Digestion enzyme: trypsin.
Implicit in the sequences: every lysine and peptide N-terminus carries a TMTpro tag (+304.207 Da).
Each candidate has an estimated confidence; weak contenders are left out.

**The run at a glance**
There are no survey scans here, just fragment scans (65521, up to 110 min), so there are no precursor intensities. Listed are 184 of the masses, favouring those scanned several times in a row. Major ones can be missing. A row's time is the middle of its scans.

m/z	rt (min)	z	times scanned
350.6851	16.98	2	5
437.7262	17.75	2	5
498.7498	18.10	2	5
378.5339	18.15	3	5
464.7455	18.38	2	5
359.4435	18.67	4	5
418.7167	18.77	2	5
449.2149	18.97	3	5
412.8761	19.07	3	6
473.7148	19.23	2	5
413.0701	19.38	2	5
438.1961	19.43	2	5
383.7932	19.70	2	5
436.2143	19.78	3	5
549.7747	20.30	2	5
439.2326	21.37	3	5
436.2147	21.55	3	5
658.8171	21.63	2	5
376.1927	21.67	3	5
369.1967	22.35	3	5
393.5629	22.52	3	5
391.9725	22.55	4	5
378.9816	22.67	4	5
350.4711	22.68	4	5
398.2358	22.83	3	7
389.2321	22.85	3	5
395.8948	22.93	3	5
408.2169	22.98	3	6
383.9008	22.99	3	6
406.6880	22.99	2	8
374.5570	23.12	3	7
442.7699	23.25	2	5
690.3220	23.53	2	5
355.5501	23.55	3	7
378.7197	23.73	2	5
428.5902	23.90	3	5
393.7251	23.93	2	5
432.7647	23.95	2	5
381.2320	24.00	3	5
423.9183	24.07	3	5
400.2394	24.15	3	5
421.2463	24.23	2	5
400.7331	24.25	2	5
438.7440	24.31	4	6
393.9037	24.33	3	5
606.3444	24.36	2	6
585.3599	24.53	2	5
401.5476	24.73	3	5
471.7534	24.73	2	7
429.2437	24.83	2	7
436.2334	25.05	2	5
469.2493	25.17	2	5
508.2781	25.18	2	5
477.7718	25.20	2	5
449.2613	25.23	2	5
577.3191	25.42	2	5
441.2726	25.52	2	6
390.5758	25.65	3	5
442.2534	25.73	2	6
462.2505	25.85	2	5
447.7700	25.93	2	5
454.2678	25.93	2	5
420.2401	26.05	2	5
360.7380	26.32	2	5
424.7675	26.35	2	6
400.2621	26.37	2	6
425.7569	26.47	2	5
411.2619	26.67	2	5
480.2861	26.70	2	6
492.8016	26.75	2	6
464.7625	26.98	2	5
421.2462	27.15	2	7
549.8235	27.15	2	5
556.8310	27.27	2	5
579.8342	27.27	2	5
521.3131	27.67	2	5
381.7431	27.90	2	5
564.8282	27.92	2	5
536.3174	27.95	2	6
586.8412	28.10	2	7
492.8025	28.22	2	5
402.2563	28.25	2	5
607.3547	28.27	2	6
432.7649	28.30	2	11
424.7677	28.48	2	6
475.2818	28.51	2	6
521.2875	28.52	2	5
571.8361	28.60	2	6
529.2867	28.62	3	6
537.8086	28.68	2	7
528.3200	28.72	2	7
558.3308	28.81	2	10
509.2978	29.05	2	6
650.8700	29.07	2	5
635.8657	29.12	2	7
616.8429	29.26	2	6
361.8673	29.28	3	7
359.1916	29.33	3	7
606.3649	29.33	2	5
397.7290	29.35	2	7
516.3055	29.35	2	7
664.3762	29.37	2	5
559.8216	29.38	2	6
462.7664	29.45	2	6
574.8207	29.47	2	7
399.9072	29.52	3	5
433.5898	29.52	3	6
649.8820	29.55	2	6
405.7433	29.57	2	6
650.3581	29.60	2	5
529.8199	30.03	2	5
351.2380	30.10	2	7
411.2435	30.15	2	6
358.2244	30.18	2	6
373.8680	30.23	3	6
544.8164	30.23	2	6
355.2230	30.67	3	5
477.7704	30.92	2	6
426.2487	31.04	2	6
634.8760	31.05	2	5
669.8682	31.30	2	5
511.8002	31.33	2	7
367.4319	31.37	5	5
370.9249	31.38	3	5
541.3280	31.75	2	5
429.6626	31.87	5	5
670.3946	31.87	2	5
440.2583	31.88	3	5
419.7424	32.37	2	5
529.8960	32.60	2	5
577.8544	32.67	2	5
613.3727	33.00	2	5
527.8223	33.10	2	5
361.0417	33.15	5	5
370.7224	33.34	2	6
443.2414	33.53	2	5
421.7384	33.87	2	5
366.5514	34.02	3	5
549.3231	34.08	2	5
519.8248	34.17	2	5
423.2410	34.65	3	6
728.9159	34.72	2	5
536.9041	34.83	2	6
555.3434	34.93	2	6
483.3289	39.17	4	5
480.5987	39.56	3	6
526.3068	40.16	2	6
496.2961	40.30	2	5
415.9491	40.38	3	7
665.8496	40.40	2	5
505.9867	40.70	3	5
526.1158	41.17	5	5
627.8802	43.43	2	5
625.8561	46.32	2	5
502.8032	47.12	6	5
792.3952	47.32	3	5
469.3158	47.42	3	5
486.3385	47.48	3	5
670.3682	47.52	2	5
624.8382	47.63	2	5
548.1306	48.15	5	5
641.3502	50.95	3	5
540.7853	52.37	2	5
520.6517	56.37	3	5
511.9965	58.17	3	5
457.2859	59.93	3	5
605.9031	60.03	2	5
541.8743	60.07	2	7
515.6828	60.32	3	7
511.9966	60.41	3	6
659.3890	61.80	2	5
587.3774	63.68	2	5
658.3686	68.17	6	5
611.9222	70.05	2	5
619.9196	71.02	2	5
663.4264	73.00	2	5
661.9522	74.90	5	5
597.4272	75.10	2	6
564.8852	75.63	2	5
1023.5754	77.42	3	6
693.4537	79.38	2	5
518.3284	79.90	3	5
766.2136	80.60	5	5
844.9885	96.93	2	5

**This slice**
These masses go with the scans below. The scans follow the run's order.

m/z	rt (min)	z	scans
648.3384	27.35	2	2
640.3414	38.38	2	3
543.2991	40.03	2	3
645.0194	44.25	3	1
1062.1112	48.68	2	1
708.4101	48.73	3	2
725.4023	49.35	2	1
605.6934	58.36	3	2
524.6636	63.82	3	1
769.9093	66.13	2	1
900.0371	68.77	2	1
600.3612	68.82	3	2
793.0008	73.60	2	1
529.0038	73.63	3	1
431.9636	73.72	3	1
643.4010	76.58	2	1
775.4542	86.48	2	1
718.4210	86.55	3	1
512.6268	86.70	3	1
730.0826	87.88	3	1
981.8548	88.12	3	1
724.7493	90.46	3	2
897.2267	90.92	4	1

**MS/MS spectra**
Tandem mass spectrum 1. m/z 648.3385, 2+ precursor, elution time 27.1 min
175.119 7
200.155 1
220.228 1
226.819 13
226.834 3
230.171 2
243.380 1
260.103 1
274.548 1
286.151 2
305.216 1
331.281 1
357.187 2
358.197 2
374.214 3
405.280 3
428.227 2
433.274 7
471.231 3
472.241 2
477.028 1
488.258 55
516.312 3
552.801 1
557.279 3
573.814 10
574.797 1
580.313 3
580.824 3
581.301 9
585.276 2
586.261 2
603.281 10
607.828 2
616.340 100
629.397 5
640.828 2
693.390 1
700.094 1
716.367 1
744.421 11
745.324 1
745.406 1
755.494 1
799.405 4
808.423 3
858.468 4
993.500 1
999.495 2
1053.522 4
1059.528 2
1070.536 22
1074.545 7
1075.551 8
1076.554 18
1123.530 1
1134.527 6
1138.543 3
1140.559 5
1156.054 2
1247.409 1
Sequence: QM(+15.99)LN(+0.98)NAQR
How sure: confident
What each peak is:
m/z 175.119: y1
m/z 286.151: y2-NH3
m/z 305.216: whole tag
m/z 357.187: y3-NH3
m/z 374.214: y3
m/z 405.280: a1
m/z 433.274: b1
m/z 471.231: y4-NH3
m/z 488.258: y4
m/z 516.312: b2-CH4SO
m/z 580.313: b2
m/z 586.261: y5-NH3
m/z 603.281: y5
m/z 616.340: precursor-CH4SO^2
m/z 629.397: b3-CH4SO
m/z 693.390: b3
m/z 716.367: y6
m/z 744.421: b4-CH4SO
m/z 799.405: y7-CH4SO
m/z 808.423: b4
m/z 858.468: b5-CH4SO
m/z 993.500: b6

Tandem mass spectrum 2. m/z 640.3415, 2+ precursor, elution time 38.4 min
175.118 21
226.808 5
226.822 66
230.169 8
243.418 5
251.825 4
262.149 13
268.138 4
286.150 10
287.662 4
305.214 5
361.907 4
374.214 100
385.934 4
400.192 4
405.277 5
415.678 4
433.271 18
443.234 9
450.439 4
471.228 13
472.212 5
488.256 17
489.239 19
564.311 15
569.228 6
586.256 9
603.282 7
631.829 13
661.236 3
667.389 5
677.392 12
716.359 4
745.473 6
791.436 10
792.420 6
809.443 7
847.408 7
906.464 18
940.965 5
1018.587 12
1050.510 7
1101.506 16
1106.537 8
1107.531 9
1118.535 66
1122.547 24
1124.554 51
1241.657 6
Compared with scan 1, this peptide measures about 15.99 Da lighter. The peaks in common include that scan's b1, y1, y3, y5 and y6. Shifted by that mass: that scan's b2 to 564.311, b3 to 677.392.
Sequence: QMLNN(+0.98)AQR
How sure: probable
Alternatives: QMLN(+0.98)NAQR, unlikely
The peaks do not settle the modification site.
What each peak is for the first candidate:
m/z 175.118: y1
m/z 286.150: y2-NH3
m/z 305.214: whole tag
m/z 374.214: y3
m/z 405.277: a1
m/z 433.271: b1
m/z 471.228: y4-H2O
m/z 472.212: y4-NH3
m/z 489.239: y4
m/z 564.311: b2
m/z 586.256: y5-NH3
m/z 603.282: y5
m/z 631.829: precursor-NH3^2
m/z 677.392: b3
m/z 716.359: y6
m/z 791.436: b4
m/z 847.408: y7
m/z 906.464: b5

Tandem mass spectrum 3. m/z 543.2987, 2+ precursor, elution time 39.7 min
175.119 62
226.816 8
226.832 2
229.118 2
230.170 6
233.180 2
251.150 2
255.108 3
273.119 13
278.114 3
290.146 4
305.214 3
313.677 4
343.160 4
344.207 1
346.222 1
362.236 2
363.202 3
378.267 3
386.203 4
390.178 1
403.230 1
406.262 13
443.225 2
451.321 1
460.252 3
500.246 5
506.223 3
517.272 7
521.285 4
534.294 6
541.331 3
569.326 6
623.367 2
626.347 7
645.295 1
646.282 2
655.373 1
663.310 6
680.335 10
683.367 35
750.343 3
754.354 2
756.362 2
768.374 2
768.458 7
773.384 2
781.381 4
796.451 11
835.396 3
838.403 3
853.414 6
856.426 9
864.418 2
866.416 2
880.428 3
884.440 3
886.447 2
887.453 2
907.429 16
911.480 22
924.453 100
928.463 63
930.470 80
Sequence: TYGGLDR
How sure: confident
What each peak is:
m/z 175.119: y1
m/z 273.119: y2-NH3
m/z 278.114: internal-YGG
m/z 290.146: y2
m/z 305.214: whole tag
m/z 343.160: internal-GGLD
m/z 378.267: a1
m/z 386.203: y3-NH3
m/z 403.230: y3
m/z 406.262: b1
m/z 443.225: y4-NH3
m/z 460.252: y4
m/z 500.246: y5-NH3
m/z 517.272: y5
m/z 534.294: precursor-H2O^2
m/z 541.331: a2
m/z 569.326: b2
m/z 626.347: b3
m/z 655.373: a4
m/z 663.310: y6-NH3
m/z 680.335: y6
m/z 683.367: b4
m/z 768.458: a5
m/z 796.451: b5
m/z 911.480: b6

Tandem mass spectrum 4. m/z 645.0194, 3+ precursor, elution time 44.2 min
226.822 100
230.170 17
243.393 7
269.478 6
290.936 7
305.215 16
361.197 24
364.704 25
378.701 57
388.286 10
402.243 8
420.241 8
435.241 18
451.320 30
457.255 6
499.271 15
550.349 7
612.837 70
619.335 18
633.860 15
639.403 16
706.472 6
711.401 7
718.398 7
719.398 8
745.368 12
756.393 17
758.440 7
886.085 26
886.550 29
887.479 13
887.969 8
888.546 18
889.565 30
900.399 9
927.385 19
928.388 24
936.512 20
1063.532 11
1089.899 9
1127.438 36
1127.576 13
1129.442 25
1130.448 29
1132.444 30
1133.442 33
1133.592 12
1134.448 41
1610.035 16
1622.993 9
Sequence: GQEHLQPQMEK
How sure: confident
What each peak is:
m/z 305.215: whole tag
m/z 378.701: b4^2
m/z 435.241: b5^2
m/z 451.320: y1
m/z 499.271: b6^2
m/z 619.335: b3
m/z 711.401: y3
m/z 756.393: b4
m/z 936.512: y5

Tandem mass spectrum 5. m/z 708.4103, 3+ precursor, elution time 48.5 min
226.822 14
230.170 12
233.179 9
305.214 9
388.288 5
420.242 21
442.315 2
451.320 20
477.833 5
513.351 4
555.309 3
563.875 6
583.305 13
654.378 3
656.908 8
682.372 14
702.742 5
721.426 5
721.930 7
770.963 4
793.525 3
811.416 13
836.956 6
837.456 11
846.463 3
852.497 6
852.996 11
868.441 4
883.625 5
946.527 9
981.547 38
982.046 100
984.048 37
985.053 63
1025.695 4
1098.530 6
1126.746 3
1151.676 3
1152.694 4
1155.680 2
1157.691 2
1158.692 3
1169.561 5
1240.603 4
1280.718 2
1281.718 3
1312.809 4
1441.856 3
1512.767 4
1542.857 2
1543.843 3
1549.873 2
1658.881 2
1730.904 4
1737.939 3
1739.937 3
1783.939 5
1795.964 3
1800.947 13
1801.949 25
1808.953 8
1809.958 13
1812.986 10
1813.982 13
Sequence: DYVEGETAAKK
How sure: confident
What each peak is:
m/z 305.214: whole tag
m/z 420.242: b1
m/z 442.315: y2^2
m/z 451.320: y1
m/z 477.833: y3^2
m/z 513.351: y4^2
m/z 555.309: a2
m/z 563.875: y5^2
m/z 583.305: b2
m/z 654.378: a3
m/z 656.908: y7^2
m/z 682.372: b3
m/z 702.742: precursor-NH3^3
m/z 721.426: y8^2
m/z 721.930: y8^2 M+1
m/z 770.963: y9^2
m/z 811.416: b4
m/z 836.956: b10^2
m/z 837.456: b10^2 M+1
m/z 852.497: y10^2
m/z 852.996: y10^2 M+1
m/z 868.441: b5
m/z 883.625: y2
m/z 1025.695: y4
m/z 1098.530: b7
m/z 1126.746: y5
m/z 1169.561: b8
m/z 1240.603: b9
m/z 1312.809: y7
m/z 1441.856: y8

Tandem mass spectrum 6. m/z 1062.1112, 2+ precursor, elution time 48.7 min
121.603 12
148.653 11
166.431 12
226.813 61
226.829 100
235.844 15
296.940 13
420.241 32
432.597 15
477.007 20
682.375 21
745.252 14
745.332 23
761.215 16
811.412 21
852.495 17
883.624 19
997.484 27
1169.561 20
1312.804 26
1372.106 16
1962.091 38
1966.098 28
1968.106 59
The same neutral mass as scan 5, in a different charge state and at about the same time. The peaks in common include that scan's b1, b3, b4, b8, y2, y7 and y10^2.
Sequence: DYVEGETAAKK
How sure: confident
What each peak is:
m/z 420.241: b1
m/z 682.375: b3
m/z 811.412: b4
m/z 852.495: y10^2
m/z 883.624: y2
m/z 997.484: b6
m/z 1169.561: b8
m/z 1312.804: y7

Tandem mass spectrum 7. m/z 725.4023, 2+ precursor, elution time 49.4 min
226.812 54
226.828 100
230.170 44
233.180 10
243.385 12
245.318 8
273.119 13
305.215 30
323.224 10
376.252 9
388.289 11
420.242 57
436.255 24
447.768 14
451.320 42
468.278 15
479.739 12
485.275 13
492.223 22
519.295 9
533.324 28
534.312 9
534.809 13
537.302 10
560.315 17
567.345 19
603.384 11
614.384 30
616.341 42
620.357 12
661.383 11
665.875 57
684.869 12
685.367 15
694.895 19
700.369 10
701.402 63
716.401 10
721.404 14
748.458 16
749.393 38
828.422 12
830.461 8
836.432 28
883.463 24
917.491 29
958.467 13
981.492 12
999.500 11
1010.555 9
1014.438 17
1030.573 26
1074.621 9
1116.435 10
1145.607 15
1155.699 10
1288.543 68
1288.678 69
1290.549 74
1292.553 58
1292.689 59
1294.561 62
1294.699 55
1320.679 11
Sequence: DISESYK
How sure: probable
What each peak is:
m/z 305.215: whole tag
m/z 420.242: b1
m/z 451.320: y1
m/z 533.324: b2
m/z 614.384: y2
m/z 620.357: b3
m/z 716.401: precursor-H2O^2
m/z 721.404: a4
m/z 749.393: b4
m/z 830.461: y4
m/z 836.432: b5
m/z 917.491: y5
m/z 981.492: b6-H2O
m/z 999.500: b6
m/z 1030.573: y6

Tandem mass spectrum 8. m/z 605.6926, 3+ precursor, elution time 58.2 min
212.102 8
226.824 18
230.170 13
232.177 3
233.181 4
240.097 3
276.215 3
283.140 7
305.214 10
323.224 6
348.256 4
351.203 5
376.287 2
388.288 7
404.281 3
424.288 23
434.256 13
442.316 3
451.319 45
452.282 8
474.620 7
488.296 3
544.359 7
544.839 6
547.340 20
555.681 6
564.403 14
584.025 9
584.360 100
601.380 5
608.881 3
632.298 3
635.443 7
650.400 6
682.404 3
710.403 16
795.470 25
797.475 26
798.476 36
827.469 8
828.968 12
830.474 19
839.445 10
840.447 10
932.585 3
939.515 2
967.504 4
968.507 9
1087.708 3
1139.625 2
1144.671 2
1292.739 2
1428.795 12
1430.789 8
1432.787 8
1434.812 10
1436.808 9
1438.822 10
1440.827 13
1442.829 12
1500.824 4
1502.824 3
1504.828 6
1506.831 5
Sequence: FM(+15.99)EGFKK
How sure: probable
What each peak is:
m/z 305.214: whole tag
m/z 424.288: a1
m/z 442.316: y2^2
m/z 451.319: y1
m/z 452.282: b1
m/z 544.359: y4^2
m/z 584.360: precursor-CH4SO^3
m/z 608.881: y5^2
m/z 650.400: y6-CH4SO^2
m/z 682.404: y6^2
m/z 1087.708: y4

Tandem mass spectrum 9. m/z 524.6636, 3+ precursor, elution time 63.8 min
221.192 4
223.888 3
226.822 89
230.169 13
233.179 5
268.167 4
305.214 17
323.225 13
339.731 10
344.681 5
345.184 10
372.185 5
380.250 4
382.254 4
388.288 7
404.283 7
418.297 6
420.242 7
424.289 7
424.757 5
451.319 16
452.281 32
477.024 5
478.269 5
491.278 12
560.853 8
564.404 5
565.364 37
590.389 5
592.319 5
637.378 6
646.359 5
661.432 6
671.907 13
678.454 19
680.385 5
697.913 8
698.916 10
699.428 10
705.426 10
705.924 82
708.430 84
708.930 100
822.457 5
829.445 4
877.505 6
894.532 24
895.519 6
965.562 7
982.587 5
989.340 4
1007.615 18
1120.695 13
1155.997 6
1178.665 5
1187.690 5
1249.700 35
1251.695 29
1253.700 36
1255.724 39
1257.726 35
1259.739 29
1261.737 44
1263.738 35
Sequence: FILSEAKR
How sure: confident
What each peak is:
m/z 305.214: whole tag
m/z 339.731: y3^2
m/z 424.289: a1
m/z 452.281: b1
m/z 560.853: y7^2
m/z 565.364: b2
m/z 590.389: y2-NH3
m/z 661.432: y3-NH3
m/z 678.454: b3
m/z 699.428: b7^2
m/z 877.505: y5-NH3
m/z 894.532: b5
m/z 965.562: b6
m/z 1007.615: y6
m/z 1120.695: y7

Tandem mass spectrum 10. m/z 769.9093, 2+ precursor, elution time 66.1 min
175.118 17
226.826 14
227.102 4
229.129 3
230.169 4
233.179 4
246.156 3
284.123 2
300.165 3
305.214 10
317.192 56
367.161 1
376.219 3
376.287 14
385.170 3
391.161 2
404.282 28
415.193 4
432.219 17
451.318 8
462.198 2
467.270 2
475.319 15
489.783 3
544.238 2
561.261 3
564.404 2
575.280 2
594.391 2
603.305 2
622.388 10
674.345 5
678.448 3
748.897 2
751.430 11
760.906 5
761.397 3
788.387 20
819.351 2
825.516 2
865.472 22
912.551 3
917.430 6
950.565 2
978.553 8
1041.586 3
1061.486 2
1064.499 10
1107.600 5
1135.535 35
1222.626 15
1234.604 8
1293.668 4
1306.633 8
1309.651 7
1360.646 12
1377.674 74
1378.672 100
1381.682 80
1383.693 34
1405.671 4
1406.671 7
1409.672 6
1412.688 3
Sequence: VAFENIEDAAR
How sure: confident
What each peak is:
m/z 175.118: y1
m/z 229.129: y2-NH3
m/z 246.156: y2
m/z 300.165: y3-NH3
m/z 305.214: whole tag
m/z 317.192: y3
m/z 376.287: a1
m/z 391.161: internal-FEN
m/z 404.282: b1
m/z 415.193: y4-NH3
m/z 432.219: y4
m/z 462.198: internal-AFEN
m/z 475.319: b2
m/z 544.238: y5-NH3
m/z 561.261: y5
m/z 594.391: a3
m/z 622.388: b3
m/z 674.345: y6
m/z 751.430: b4
m/z 760.906: precursor-H2O^2
m/z 761.397: precursor-NH3^2
m/z 788.387: y7
m/z 865.472: b5
m/z 917.430: y8
m/z 950.565: a6
m/z 978.553: b6
m/z 1064.499: y9
m/z 1107.600: b7
m/z 1135.535: y10
m/z 1222.626: b8
m/z 1293.668: b9

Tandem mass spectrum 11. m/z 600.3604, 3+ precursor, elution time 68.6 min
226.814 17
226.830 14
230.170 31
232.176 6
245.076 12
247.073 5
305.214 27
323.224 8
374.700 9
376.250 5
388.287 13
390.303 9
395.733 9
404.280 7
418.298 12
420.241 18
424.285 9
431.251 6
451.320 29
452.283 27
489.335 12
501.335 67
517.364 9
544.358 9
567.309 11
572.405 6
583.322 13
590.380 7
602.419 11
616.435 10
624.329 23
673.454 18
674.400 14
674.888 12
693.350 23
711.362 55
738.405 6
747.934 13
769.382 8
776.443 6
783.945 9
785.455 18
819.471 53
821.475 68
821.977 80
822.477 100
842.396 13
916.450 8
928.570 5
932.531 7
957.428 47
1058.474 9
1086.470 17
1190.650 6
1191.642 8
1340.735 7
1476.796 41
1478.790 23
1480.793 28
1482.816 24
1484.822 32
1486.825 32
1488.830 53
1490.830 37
Against scan 8, the neutral mass is about 16.00 Da lighter. Shared peaks include scan 8's b1, y1 and y4^2. Shifted by that mass, divided by the ion's charge: that scan's y6^2 to 674.400.
Sequence: FMEGFKK
How sure: probable
What each peak is:
m/z 305.214: whole tag
m/z 424.285: a1
m/z 451.320: y1
m/z 452.283: b1
m/z 544.358: y4^2
m/z 583.322: b2
m/z 674.400: y6^2
m/z 674.888: b6^2
m/z 769.382: b4
m/z 916.450: b5

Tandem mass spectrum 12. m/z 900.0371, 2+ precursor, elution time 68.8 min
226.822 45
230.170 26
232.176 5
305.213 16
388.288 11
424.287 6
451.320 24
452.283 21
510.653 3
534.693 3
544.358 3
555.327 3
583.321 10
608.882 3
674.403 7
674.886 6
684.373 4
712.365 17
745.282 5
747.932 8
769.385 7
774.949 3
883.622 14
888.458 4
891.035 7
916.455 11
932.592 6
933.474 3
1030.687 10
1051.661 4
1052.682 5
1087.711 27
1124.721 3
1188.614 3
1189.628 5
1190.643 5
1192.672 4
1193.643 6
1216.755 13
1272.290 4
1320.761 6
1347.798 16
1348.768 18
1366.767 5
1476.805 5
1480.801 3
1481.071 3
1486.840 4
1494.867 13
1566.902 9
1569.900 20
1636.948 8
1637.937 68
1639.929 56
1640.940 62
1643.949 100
The same neutral mass as scan 11, in a different charge state and at about the same time. Recurring here: scan 11's b1, b2, b4, b5, b6^2, y1, y4^2 and y6^2.
Sequence: FMEGFKK
How sure: confident
What each peak is:
m/z 305.213: whole tag
m/z 424.287: a1
m/z 451.320: y1
m/z 452.283: b1
m/z 544.358: y4^2
m/z 555.327: a2
m/z 583.321: b2
m/z 608.882: y5^2
m/z 674.403: y6^2
m/z 674.886: b6^2
m/z 684.373: a3
m/z 712.365: b3
m/z 769.385: b4
m/z 883.622: y2
m/z 888.458: a5
m/z 891.035: precursor-H2O^2
m/z 916.455: b5
m/z 1030.687: y3
m/z 1087.711: y4
m/z 1216.755: y5
m/z 1320.761: a6
m/z 1347.798: y6
m/z 1348.768: b6

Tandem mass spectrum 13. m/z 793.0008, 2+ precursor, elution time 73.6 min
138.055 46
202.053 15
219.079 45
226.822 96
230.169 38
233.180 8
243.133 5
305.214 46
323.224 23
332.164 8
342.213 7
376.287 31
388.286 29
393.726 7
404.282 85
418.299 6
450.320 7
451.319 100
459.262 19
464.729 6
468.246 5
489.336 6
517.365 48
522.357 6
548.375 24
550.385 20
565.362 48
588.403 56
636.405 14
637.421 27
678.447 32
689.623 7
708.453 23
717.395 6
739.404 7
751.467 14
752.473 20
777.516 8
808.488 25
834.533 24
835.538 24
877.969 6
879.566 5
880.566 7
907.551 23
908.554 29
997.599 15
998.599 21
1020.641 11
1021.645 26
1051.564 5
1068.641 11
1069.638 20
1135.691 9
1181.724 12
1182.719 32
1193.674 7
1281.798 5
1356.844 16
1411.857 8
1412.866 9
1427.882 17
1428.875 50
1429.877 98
Sequence: VLAYGVINK
How sure: confident
What each peak is:
m/z 305.214: whole tag
m/z 376.287: a1
m/z 404.282: b1
m/z 451.319: y1
m/z 517.365: b2
m/z 565.362: y2
m/z 588.403: b3
m/z 678.447: y3
m/z 751.467: b4
m/z 777.516: y4
m/z 808.488: b5
m/z 834.533: y5
m/z 835.538: y5 M+1
m/z 879.566: a6
m/z 907.551: b6
m/z 997.599: y6
m/z 1020.641: b7
m/z 1068.641: y7
m/z 1181.724: y8

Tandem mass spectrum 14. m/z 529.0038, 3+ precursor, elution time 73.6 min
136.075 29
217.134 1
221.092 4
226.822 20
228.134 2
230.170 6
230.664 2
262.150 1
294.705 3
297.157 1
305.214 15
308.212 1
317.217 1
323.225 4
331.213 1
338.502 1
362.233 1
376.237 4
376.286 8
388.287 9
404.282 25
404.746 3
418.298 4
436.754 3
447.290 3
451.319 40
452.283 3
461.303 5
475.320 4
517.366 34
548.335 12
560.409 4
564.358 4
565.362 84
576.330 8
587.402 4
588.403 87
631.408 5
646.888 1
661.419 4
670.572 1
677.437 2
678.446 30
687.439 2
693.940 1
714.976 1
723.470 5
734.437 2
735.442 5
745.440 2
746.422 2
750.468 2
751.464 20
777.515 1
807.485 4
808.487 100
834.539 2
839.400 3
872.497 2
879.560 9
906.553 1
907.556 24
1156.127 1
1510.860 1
The same neutral mass as scan 13, in a different charge state and at about the same time. Recurring here: scan 13's b4, b5, b6, y1, y2, y3, y4 and y5.
Sequence: VLAYGVINK
How sure: confident
What each peak is:
m/z 136.075: imm(Y)
m/z 221.092: internal-YG
m/z 228.134: internal-IN
m/z 305.214: whole tag
m/z 331.213: y3-NH3^2
m/z 376.286: a1
m/z 404.282: b1
m/z 451.319: y1
m/z 517.366: b2
m/z 548.335: y2-NH3
m/z 560.409: a3
m/z 565.362: y2
m/z 588.403: b3
m/z 661.419: y3-NH3
m/z 678.446: y3
m/z 723.470: a4
m/z 751.464: b4
m/z 777.515: y4
m/z 808.487: b5
m/z 834.539: y5
m/z 879.560: a6
m/z 907.556: b6

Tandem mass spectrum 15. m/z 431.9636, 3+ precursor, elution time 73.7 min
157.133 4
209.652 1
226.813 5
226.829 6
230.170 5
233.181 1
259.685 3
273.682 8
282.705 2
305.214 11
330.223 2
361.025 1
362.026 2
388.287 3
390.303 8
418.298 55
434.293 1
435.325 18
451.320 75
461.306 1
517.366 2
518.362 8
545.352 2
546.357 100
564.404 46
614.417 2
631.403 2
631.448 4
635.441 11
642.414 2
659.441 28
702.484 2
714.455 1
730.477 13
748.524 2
Sequence: LGAIAIK
How sure: probable
What each peak is:
m/z 282.705: y2^2
m/z 305.214: whole tag
m/z 390.303: a1
m/z 418.298: b1
m/z 434.293: y1-NH3
m/z 451.320: y1
m/z 518.362: a3
m/z 546.357: b3
m/z 564.404: y2
m/z 631.448: a4
m/z 635.441: y3
m/z 659.441: b4
m/z 702.484: a5
m/z 730.477: b5
m/z 748.524: y4

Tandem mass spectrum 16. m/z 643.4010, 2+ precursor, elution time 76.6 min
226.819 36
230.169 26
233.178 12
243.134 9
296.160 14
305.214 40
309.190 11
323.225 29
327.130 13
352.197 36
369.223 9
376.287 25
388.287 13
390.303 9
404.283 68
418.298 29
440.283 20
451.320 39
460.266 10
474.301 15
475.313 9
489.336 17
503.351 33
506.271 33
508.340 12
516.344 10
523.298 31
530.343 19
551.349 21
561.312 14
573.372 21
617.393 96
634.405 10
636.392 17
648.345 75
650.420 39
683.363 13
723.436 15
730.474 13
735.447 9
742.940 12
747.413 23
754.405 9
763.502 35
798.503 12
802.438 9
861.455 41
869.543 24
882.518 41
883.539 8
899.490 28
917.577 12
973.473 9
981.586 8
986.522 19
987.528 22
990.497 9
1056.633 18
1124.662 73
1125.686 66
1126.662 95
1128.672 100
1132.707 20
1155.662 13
Sequence: VFVLPGPPR
How sure: confident
What each peak is:
m/z 305.214: whole tag
m/z 352.197: y3-NH3
m/z 369.223: y3
m/z 376.287: a1
m/z 404.283: b1
m/z 506.271: y5-NH3
m/z 523.298: y5
m/z 551.349: b2
m/z 650.420: b3
m/z 735.447: y7
m/z 763.502: b4
m/z 882.518: y8
m/z 917.577: b6

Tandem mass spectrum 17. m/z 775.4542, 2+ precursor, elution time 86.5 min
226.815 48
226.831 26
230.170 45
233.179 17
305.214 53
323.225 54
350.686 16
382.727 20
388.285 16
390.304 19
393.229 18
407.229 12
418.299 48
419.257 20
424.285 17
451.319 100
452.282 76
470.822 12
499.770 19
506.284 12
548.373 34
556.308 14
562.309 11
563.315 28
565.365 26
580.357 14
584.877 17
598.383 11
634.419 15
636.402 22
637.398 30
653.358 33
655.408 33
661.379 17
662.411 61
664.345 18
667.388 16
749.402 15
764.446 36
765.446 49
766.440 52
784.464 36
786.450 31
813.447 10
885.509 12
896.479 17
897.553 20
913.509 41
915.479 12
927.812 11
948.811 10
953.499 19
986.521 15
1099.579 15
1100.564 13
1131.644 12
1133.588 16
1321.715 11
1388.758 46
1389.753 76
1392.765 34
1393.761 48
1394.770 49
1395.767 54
Sequence: NSFLFWK
How sure: confident
What each peak is:
m/z 305.214: whole tag
m/z 419.257: b1
m/z 451.319: y1
m/z 506.284: b2
m/z 637.398: y2
m/z 653.358: b3
m/z 766.440: b4
m/z 784.464: y3
m/z 885.509: a5
m/z 896.479: b5-NH3
m/z 897.553: y4
m/z 913.509: b5
m/z 1099.579: b6
m/z 1131.644: y6

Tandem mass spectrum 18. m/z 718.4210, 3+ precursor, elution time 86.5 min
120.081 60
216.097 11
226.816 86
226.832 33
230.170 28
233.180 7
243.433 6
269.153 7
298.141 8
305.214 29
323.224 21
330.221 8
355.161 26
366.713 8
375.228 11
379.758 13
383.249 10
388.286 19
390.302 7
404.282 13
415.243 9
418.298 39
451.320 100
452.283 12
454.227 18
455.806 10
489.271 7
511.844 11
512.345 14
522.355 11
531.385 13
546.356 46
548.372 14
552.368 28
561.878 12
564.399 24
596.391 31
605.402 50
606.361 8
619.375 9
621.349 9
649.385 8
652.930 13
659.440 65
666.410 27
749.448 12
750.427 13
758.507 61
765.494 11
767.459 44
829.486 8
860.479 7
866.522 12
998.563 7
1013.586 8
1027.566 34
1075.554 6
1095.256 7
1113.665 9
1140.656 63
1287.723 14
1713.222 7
Sequence: IQLVGD(-18.01)DLFVTNTK
How sure: possible
Alternatives: IQLVGDD(-18.01)LFVTNTK, possible
The peaks do not settle the modification site.
What each peak is for the first candidate:
m/z 120.081: imm(F)
m/z 216.097: internal-TN
m/z 305.214: whole tag
m/z 375.228: y4-H2O^2
m/z 390.302: a1
m/z 418.298: b1
m/z 451.320: y1
m/z 546.356: b2
m/z 552.368: y2
m/z 621.349: y8^2
m/z 649.385: y3-NH3
m/z 659.440: b3
m/z 666.410: y3
m/z 749.448: y4-H2O
m/z 750.427: y4-NH3
m/z 758.507: b4
m/z 767.459: y4
m/z 866.522: y5
m/z 1013.586: y6
m/z 1027.566: b7
m/z 1140.656: b8
m/z 1287.723: b9

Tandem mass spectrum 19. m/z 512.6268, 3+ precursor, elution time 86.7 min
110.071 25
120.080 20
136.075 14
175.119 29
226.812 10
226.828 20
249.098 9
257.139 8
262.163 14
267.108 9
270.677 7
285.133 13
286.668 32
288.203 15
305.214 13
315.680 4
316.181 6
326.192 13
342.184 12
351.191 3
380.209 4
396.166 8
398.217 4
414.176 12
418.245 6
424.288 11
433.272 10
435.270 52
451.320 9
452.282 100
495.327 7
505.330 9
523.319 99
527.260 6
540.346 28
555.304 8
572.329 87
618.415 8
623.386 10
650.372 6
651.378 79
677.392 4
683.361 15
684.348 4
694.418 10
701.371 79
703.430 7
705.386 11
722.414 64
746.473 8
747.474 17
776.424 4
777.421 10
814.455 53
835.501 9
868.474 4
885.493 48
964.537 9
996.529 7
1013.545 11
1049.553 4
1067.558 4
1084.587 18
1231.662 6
Sequence: FAQALEHFLR
How sure: confident
What each peak is:
m/z 110.071: imm(H)
m/z 120.080: imm(F)
m/z 175.119: y1
m/z 249.098: internal-EH-H2O
m/z 257.139: internal-HF-CO
m/z 267.108: internal-EH
m/z 285.133: internal-HF
m/z 286.668: y4^2
m/z 288.203: y2
m/z 305.214: whole tag
m/z 342.184: y5-H2O^2
m/z 351.191: y5^2
m/z 396.166: internal-EHF-H2O
m/z 398.217: internal-HFL
m/z 414.176: internal-EHF
m/z 418.245: y3-NH3
m/z 424.288: a1
m/z 435.270: y3
m/z 452.282: b1
m/z 495.327: a2
m/z 523.319: b2
m/z 527.260: internal-LEHF
m/z 555.304: y4-NH3
m/z 572.329: y4
m/z 623.386: a3
m/z 651.378: b3
m/z 683.361: y5-H2O
m/z 684.348: y5-NH3
m/z 694.418: a4
m/z 701.371: y5
m/z 705.386: b4-NH3
m/z 722.414: b4
m/z 814.455: y6
m/z 835.501: b5
m/z 868.474: y7-NH3
m/z 885.493: y7
m/z 964.537: b6
m/z 996.529: y8-NH3
m/z 1013.545: y8
m/z 1067.558: y9-NH3
m/z 1084.587: y9

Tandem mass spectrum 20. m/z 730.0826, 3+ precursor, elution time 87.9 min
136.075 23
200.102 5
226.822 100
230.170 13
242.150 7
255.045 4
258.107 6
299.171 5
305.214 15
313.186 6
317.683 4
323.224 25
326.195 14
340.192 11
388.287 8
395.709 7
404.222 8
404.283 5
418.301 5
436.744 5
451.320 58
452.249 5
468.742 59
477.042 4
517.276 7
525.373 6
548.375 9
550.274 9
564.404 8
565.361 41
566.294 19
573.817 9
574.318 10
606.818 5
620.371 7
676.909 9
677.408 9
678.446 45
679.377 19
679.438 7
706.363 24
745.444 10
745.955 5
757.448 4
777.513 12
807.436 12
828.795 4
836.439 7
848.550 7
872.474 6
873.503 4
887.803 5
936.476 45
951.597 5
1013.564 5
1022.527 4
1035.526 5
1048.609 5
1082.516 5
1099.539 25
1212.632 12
Sequence: M(+15.99)NLQEYLQAVINK
How sure: confident
What each peak is:
m/z 136.075: imm(Y)
m/z 299.171: internal-QAV
m/z 305.214: whole tag
m/z 313.186: internal-LQA
m/z 451.320: y1
m/z 452.249: b1
m/z 565.361: y2
m/z 566.294: b2
m/z 678.446: y3
m/z 679.377: b3
m/z 777.513: y4
m/z 807.436: b4
m/z 848.550: y5
m/z 872.474: b5-CH4SO
m/z 936.476: b5
m/z 1082.516: b6-NH3
m/z 1099.539: b6
m/z 1212.632: b7

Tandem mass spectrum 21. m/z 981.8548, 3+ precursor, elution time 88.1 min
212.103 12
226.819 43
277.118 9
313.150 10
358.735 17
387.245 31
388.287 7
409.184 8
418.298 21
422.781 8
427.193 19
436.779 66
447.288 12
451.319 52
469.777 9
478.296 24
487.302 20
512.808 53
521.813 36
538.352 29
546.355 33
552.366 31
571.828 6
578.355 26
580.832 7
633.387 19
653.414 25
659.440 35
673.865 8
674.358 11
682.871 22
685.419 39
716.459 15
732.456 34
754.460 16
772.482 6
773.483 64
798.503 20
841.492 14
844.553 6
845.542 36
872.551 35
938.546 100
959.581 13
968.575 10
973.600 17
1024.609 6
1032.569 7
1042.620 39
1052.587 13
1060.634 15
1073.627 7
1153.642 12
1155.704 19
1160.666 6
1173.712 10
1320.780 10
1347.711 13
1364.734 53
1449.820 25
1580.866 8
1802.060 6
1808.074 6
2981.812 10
Sequence: ITNVINNSFGFGGTNASM(+15.99)IFSK
How sure: confident
What each peak is:
m/z 409.184: internal-FGFG
m/z 418.298: b1
m/z 451.319: y1
m/z 538.352: y2
m/z 633.387: b3
m/z 685.419: y3
m/z 732.456: b4
m/z 798.503: y4
m/z 845.542: b5
m/z 959.581: b6
m/z 968.575: y6-CH4SO
m/z 1032.569: y6
m/z 1073.627: b7
m/z 1160.666: b8
m/z 1347.711: b10-NH3

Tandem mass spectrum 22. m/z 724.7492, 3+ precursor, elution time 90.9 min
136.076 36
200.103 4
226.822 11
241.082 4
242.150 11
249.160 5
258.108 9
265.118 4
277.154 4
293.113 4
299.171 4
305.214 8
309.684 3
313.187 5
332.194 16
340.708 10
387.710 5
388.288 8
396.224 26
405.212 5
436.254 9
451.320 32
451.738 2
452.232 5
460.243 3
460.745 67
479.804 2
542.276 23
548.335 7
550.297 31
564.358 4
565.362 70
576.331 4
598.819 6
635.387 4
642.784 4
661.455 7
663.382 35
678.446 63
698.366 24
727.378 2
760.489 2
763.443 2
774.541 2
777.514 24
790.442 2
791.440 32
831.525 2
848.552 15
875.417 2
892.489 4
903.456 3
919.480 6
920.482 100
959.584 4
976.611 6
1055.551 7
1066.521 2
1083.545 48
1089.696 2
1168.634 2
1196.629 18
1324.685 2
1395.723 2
Against scan 20, this peptide measures about 16.00 Da lighter. The peaks in common include that scan's y1, y2, y3, y4 and y5. Shifted by that mass: that scan's b1 to 436.254, b2 to 550.297, b3 to 663.382, b4 to 791.440, b5 to 920.482.
Sequence: MNLQEYLQAVINK
How sure: confident
What each peak is:
m/z 136.076: imm(Y)
m/z 200.103: internal-QA
m/z 242.150: internal-LQ
m/z 249.160: internal-YL-CO
m/z 258.108: internal-QE
m/z 265.118: internal-EY-CO
m/z 277.154: internal-YL
m/z 293.113: internal-EY
m/z 299.171: internal-QAV
m/z 305.214: whole tag
m/z 313.187: internal-LQA
m/z 405.212: internal-YLQ
m/z 436.254: b1
m/z 451.320: y1
m/z 548.335: y2-NH3
m/z 550.297: b2
m/z 565.362: y2
m/z 635.387: a3
m/z 663.382: b3
m/z 678.446: y3
m/z 760.489: y4-NH3
m/z 763.443: a4
m/z 777.514: y4
m/z 791.440: b4
m/z 831.525: y5-NH3
m/z 848.552: y5
m/z 892.489: a5
m/z 903.456: b5-NH3
m/z 920.482: b5
m/z 959.584: y6-NH3
m/z 976.611: y6
m/z 1055.551: a6
m/z 1066.521: b6-NH3
m/z 1083.545: b6
m/z 1089.696: y7
m/z 1168.634: a7
m/z 1196.629: b7
m/z 1324.685: b8
m/z 1395.723: b9

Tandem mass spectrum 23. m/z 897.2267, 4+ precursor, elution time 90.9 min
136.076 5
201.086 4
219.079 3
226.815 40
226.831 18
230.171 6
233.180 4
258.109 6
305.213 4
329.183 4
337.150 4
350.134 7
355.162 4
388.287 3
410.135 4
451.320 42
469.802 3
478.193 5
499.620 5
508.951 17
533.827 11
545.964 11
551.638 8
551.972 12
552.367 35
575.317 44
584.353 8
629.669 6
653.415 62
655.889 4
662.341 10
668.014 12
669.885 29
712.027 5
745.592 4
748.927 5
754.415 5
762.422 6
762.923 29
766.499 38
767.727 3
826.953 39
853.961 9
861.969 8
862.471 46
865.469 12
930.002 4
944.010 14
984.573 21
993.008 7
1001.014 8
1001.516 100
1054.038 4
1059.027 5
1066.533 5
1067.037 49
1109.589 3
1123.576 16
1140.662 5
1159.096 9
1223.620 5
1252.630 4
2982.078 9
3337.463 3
Sequence: KNSQTGNWQAYDMIAEGVSMITTK
How sure: confident
What each peak is:
m/z 136.076: imm(Y)
m/z 201.086: internal-AE
m/z 219.079: internal-SM
m/z 258.109: internal-AEG
m/z 305.213: whole tag
m/z 350.134: internal-AYD
m/z 410.135: internal-YDM
m/z 451.320: y1
m/z 469.802: b3^2
m/z 478.193: internal-QAYD
m/z 533.827: b4^2
m/z 552.367: y2
m/z 584.353: b5^2
m/z 653.415: y3
m/z 669.885: b7^2
m/z 754.415: b8-NH3^2
m/z 762.923: b8^2
m/z 766.499: y4
m/z 826.953: b9^2
m/z 853.961: b10-NH3^2
m/z 862.471: b10^2
m/z 944.010: b11^2
m/z 984.573: y6
m/z 993.008: b12-NH3^2
m/z 1001.516: b12^2
m/z 1067.037: b13^2
m/z 1123.576: b14^2
m/z 1140.662: y8
m/z 1159.096: b15^2
m/z 1223.620: b16^2

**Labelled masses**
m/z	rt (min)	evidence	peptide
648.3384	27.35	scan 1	QM(+15.99)LN(+0.98)NAQR
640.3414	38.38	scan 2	QMLNN(+0.98)AQR (site uncertain)
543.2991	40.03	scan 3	TYGGLDR
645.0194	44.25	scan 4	GQEHLQPQMEK
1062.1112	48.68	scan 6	DYVEGETAAKK
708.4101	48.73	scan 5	DYVEGETAAKK
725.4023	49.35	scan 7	DISESYK
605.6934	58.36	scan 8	FM(+15.99)EGFKK
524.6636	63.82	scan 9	FILSEAKR
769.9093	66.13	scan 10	VAFENIEDAAR
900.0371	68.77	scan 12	FMEGFKK
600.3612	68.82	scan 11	FMEGFKK
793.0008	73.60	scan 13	VLAYGVINK
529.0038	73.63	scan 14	VLAYGVINK
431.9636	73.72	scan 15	LGAIAIK
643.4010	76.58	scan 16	VFVLPGPPR
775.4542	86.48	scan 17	NSFLFWK
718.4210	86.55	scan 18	IQLVGD(-18.01)DLFVTNTK (site uncertain)
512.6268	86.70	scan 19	FAQALEHFLR
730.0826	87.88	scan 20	M(+15.99)NLQEYLQAVINK
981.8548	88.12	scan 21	ITNVINNSFGFGGTNASM(+15.99)IFSK
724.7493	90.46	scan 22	MNLQEYLQAVINK
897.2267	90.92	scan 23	KNSQTGNWQAYDMIAEGVSMITTK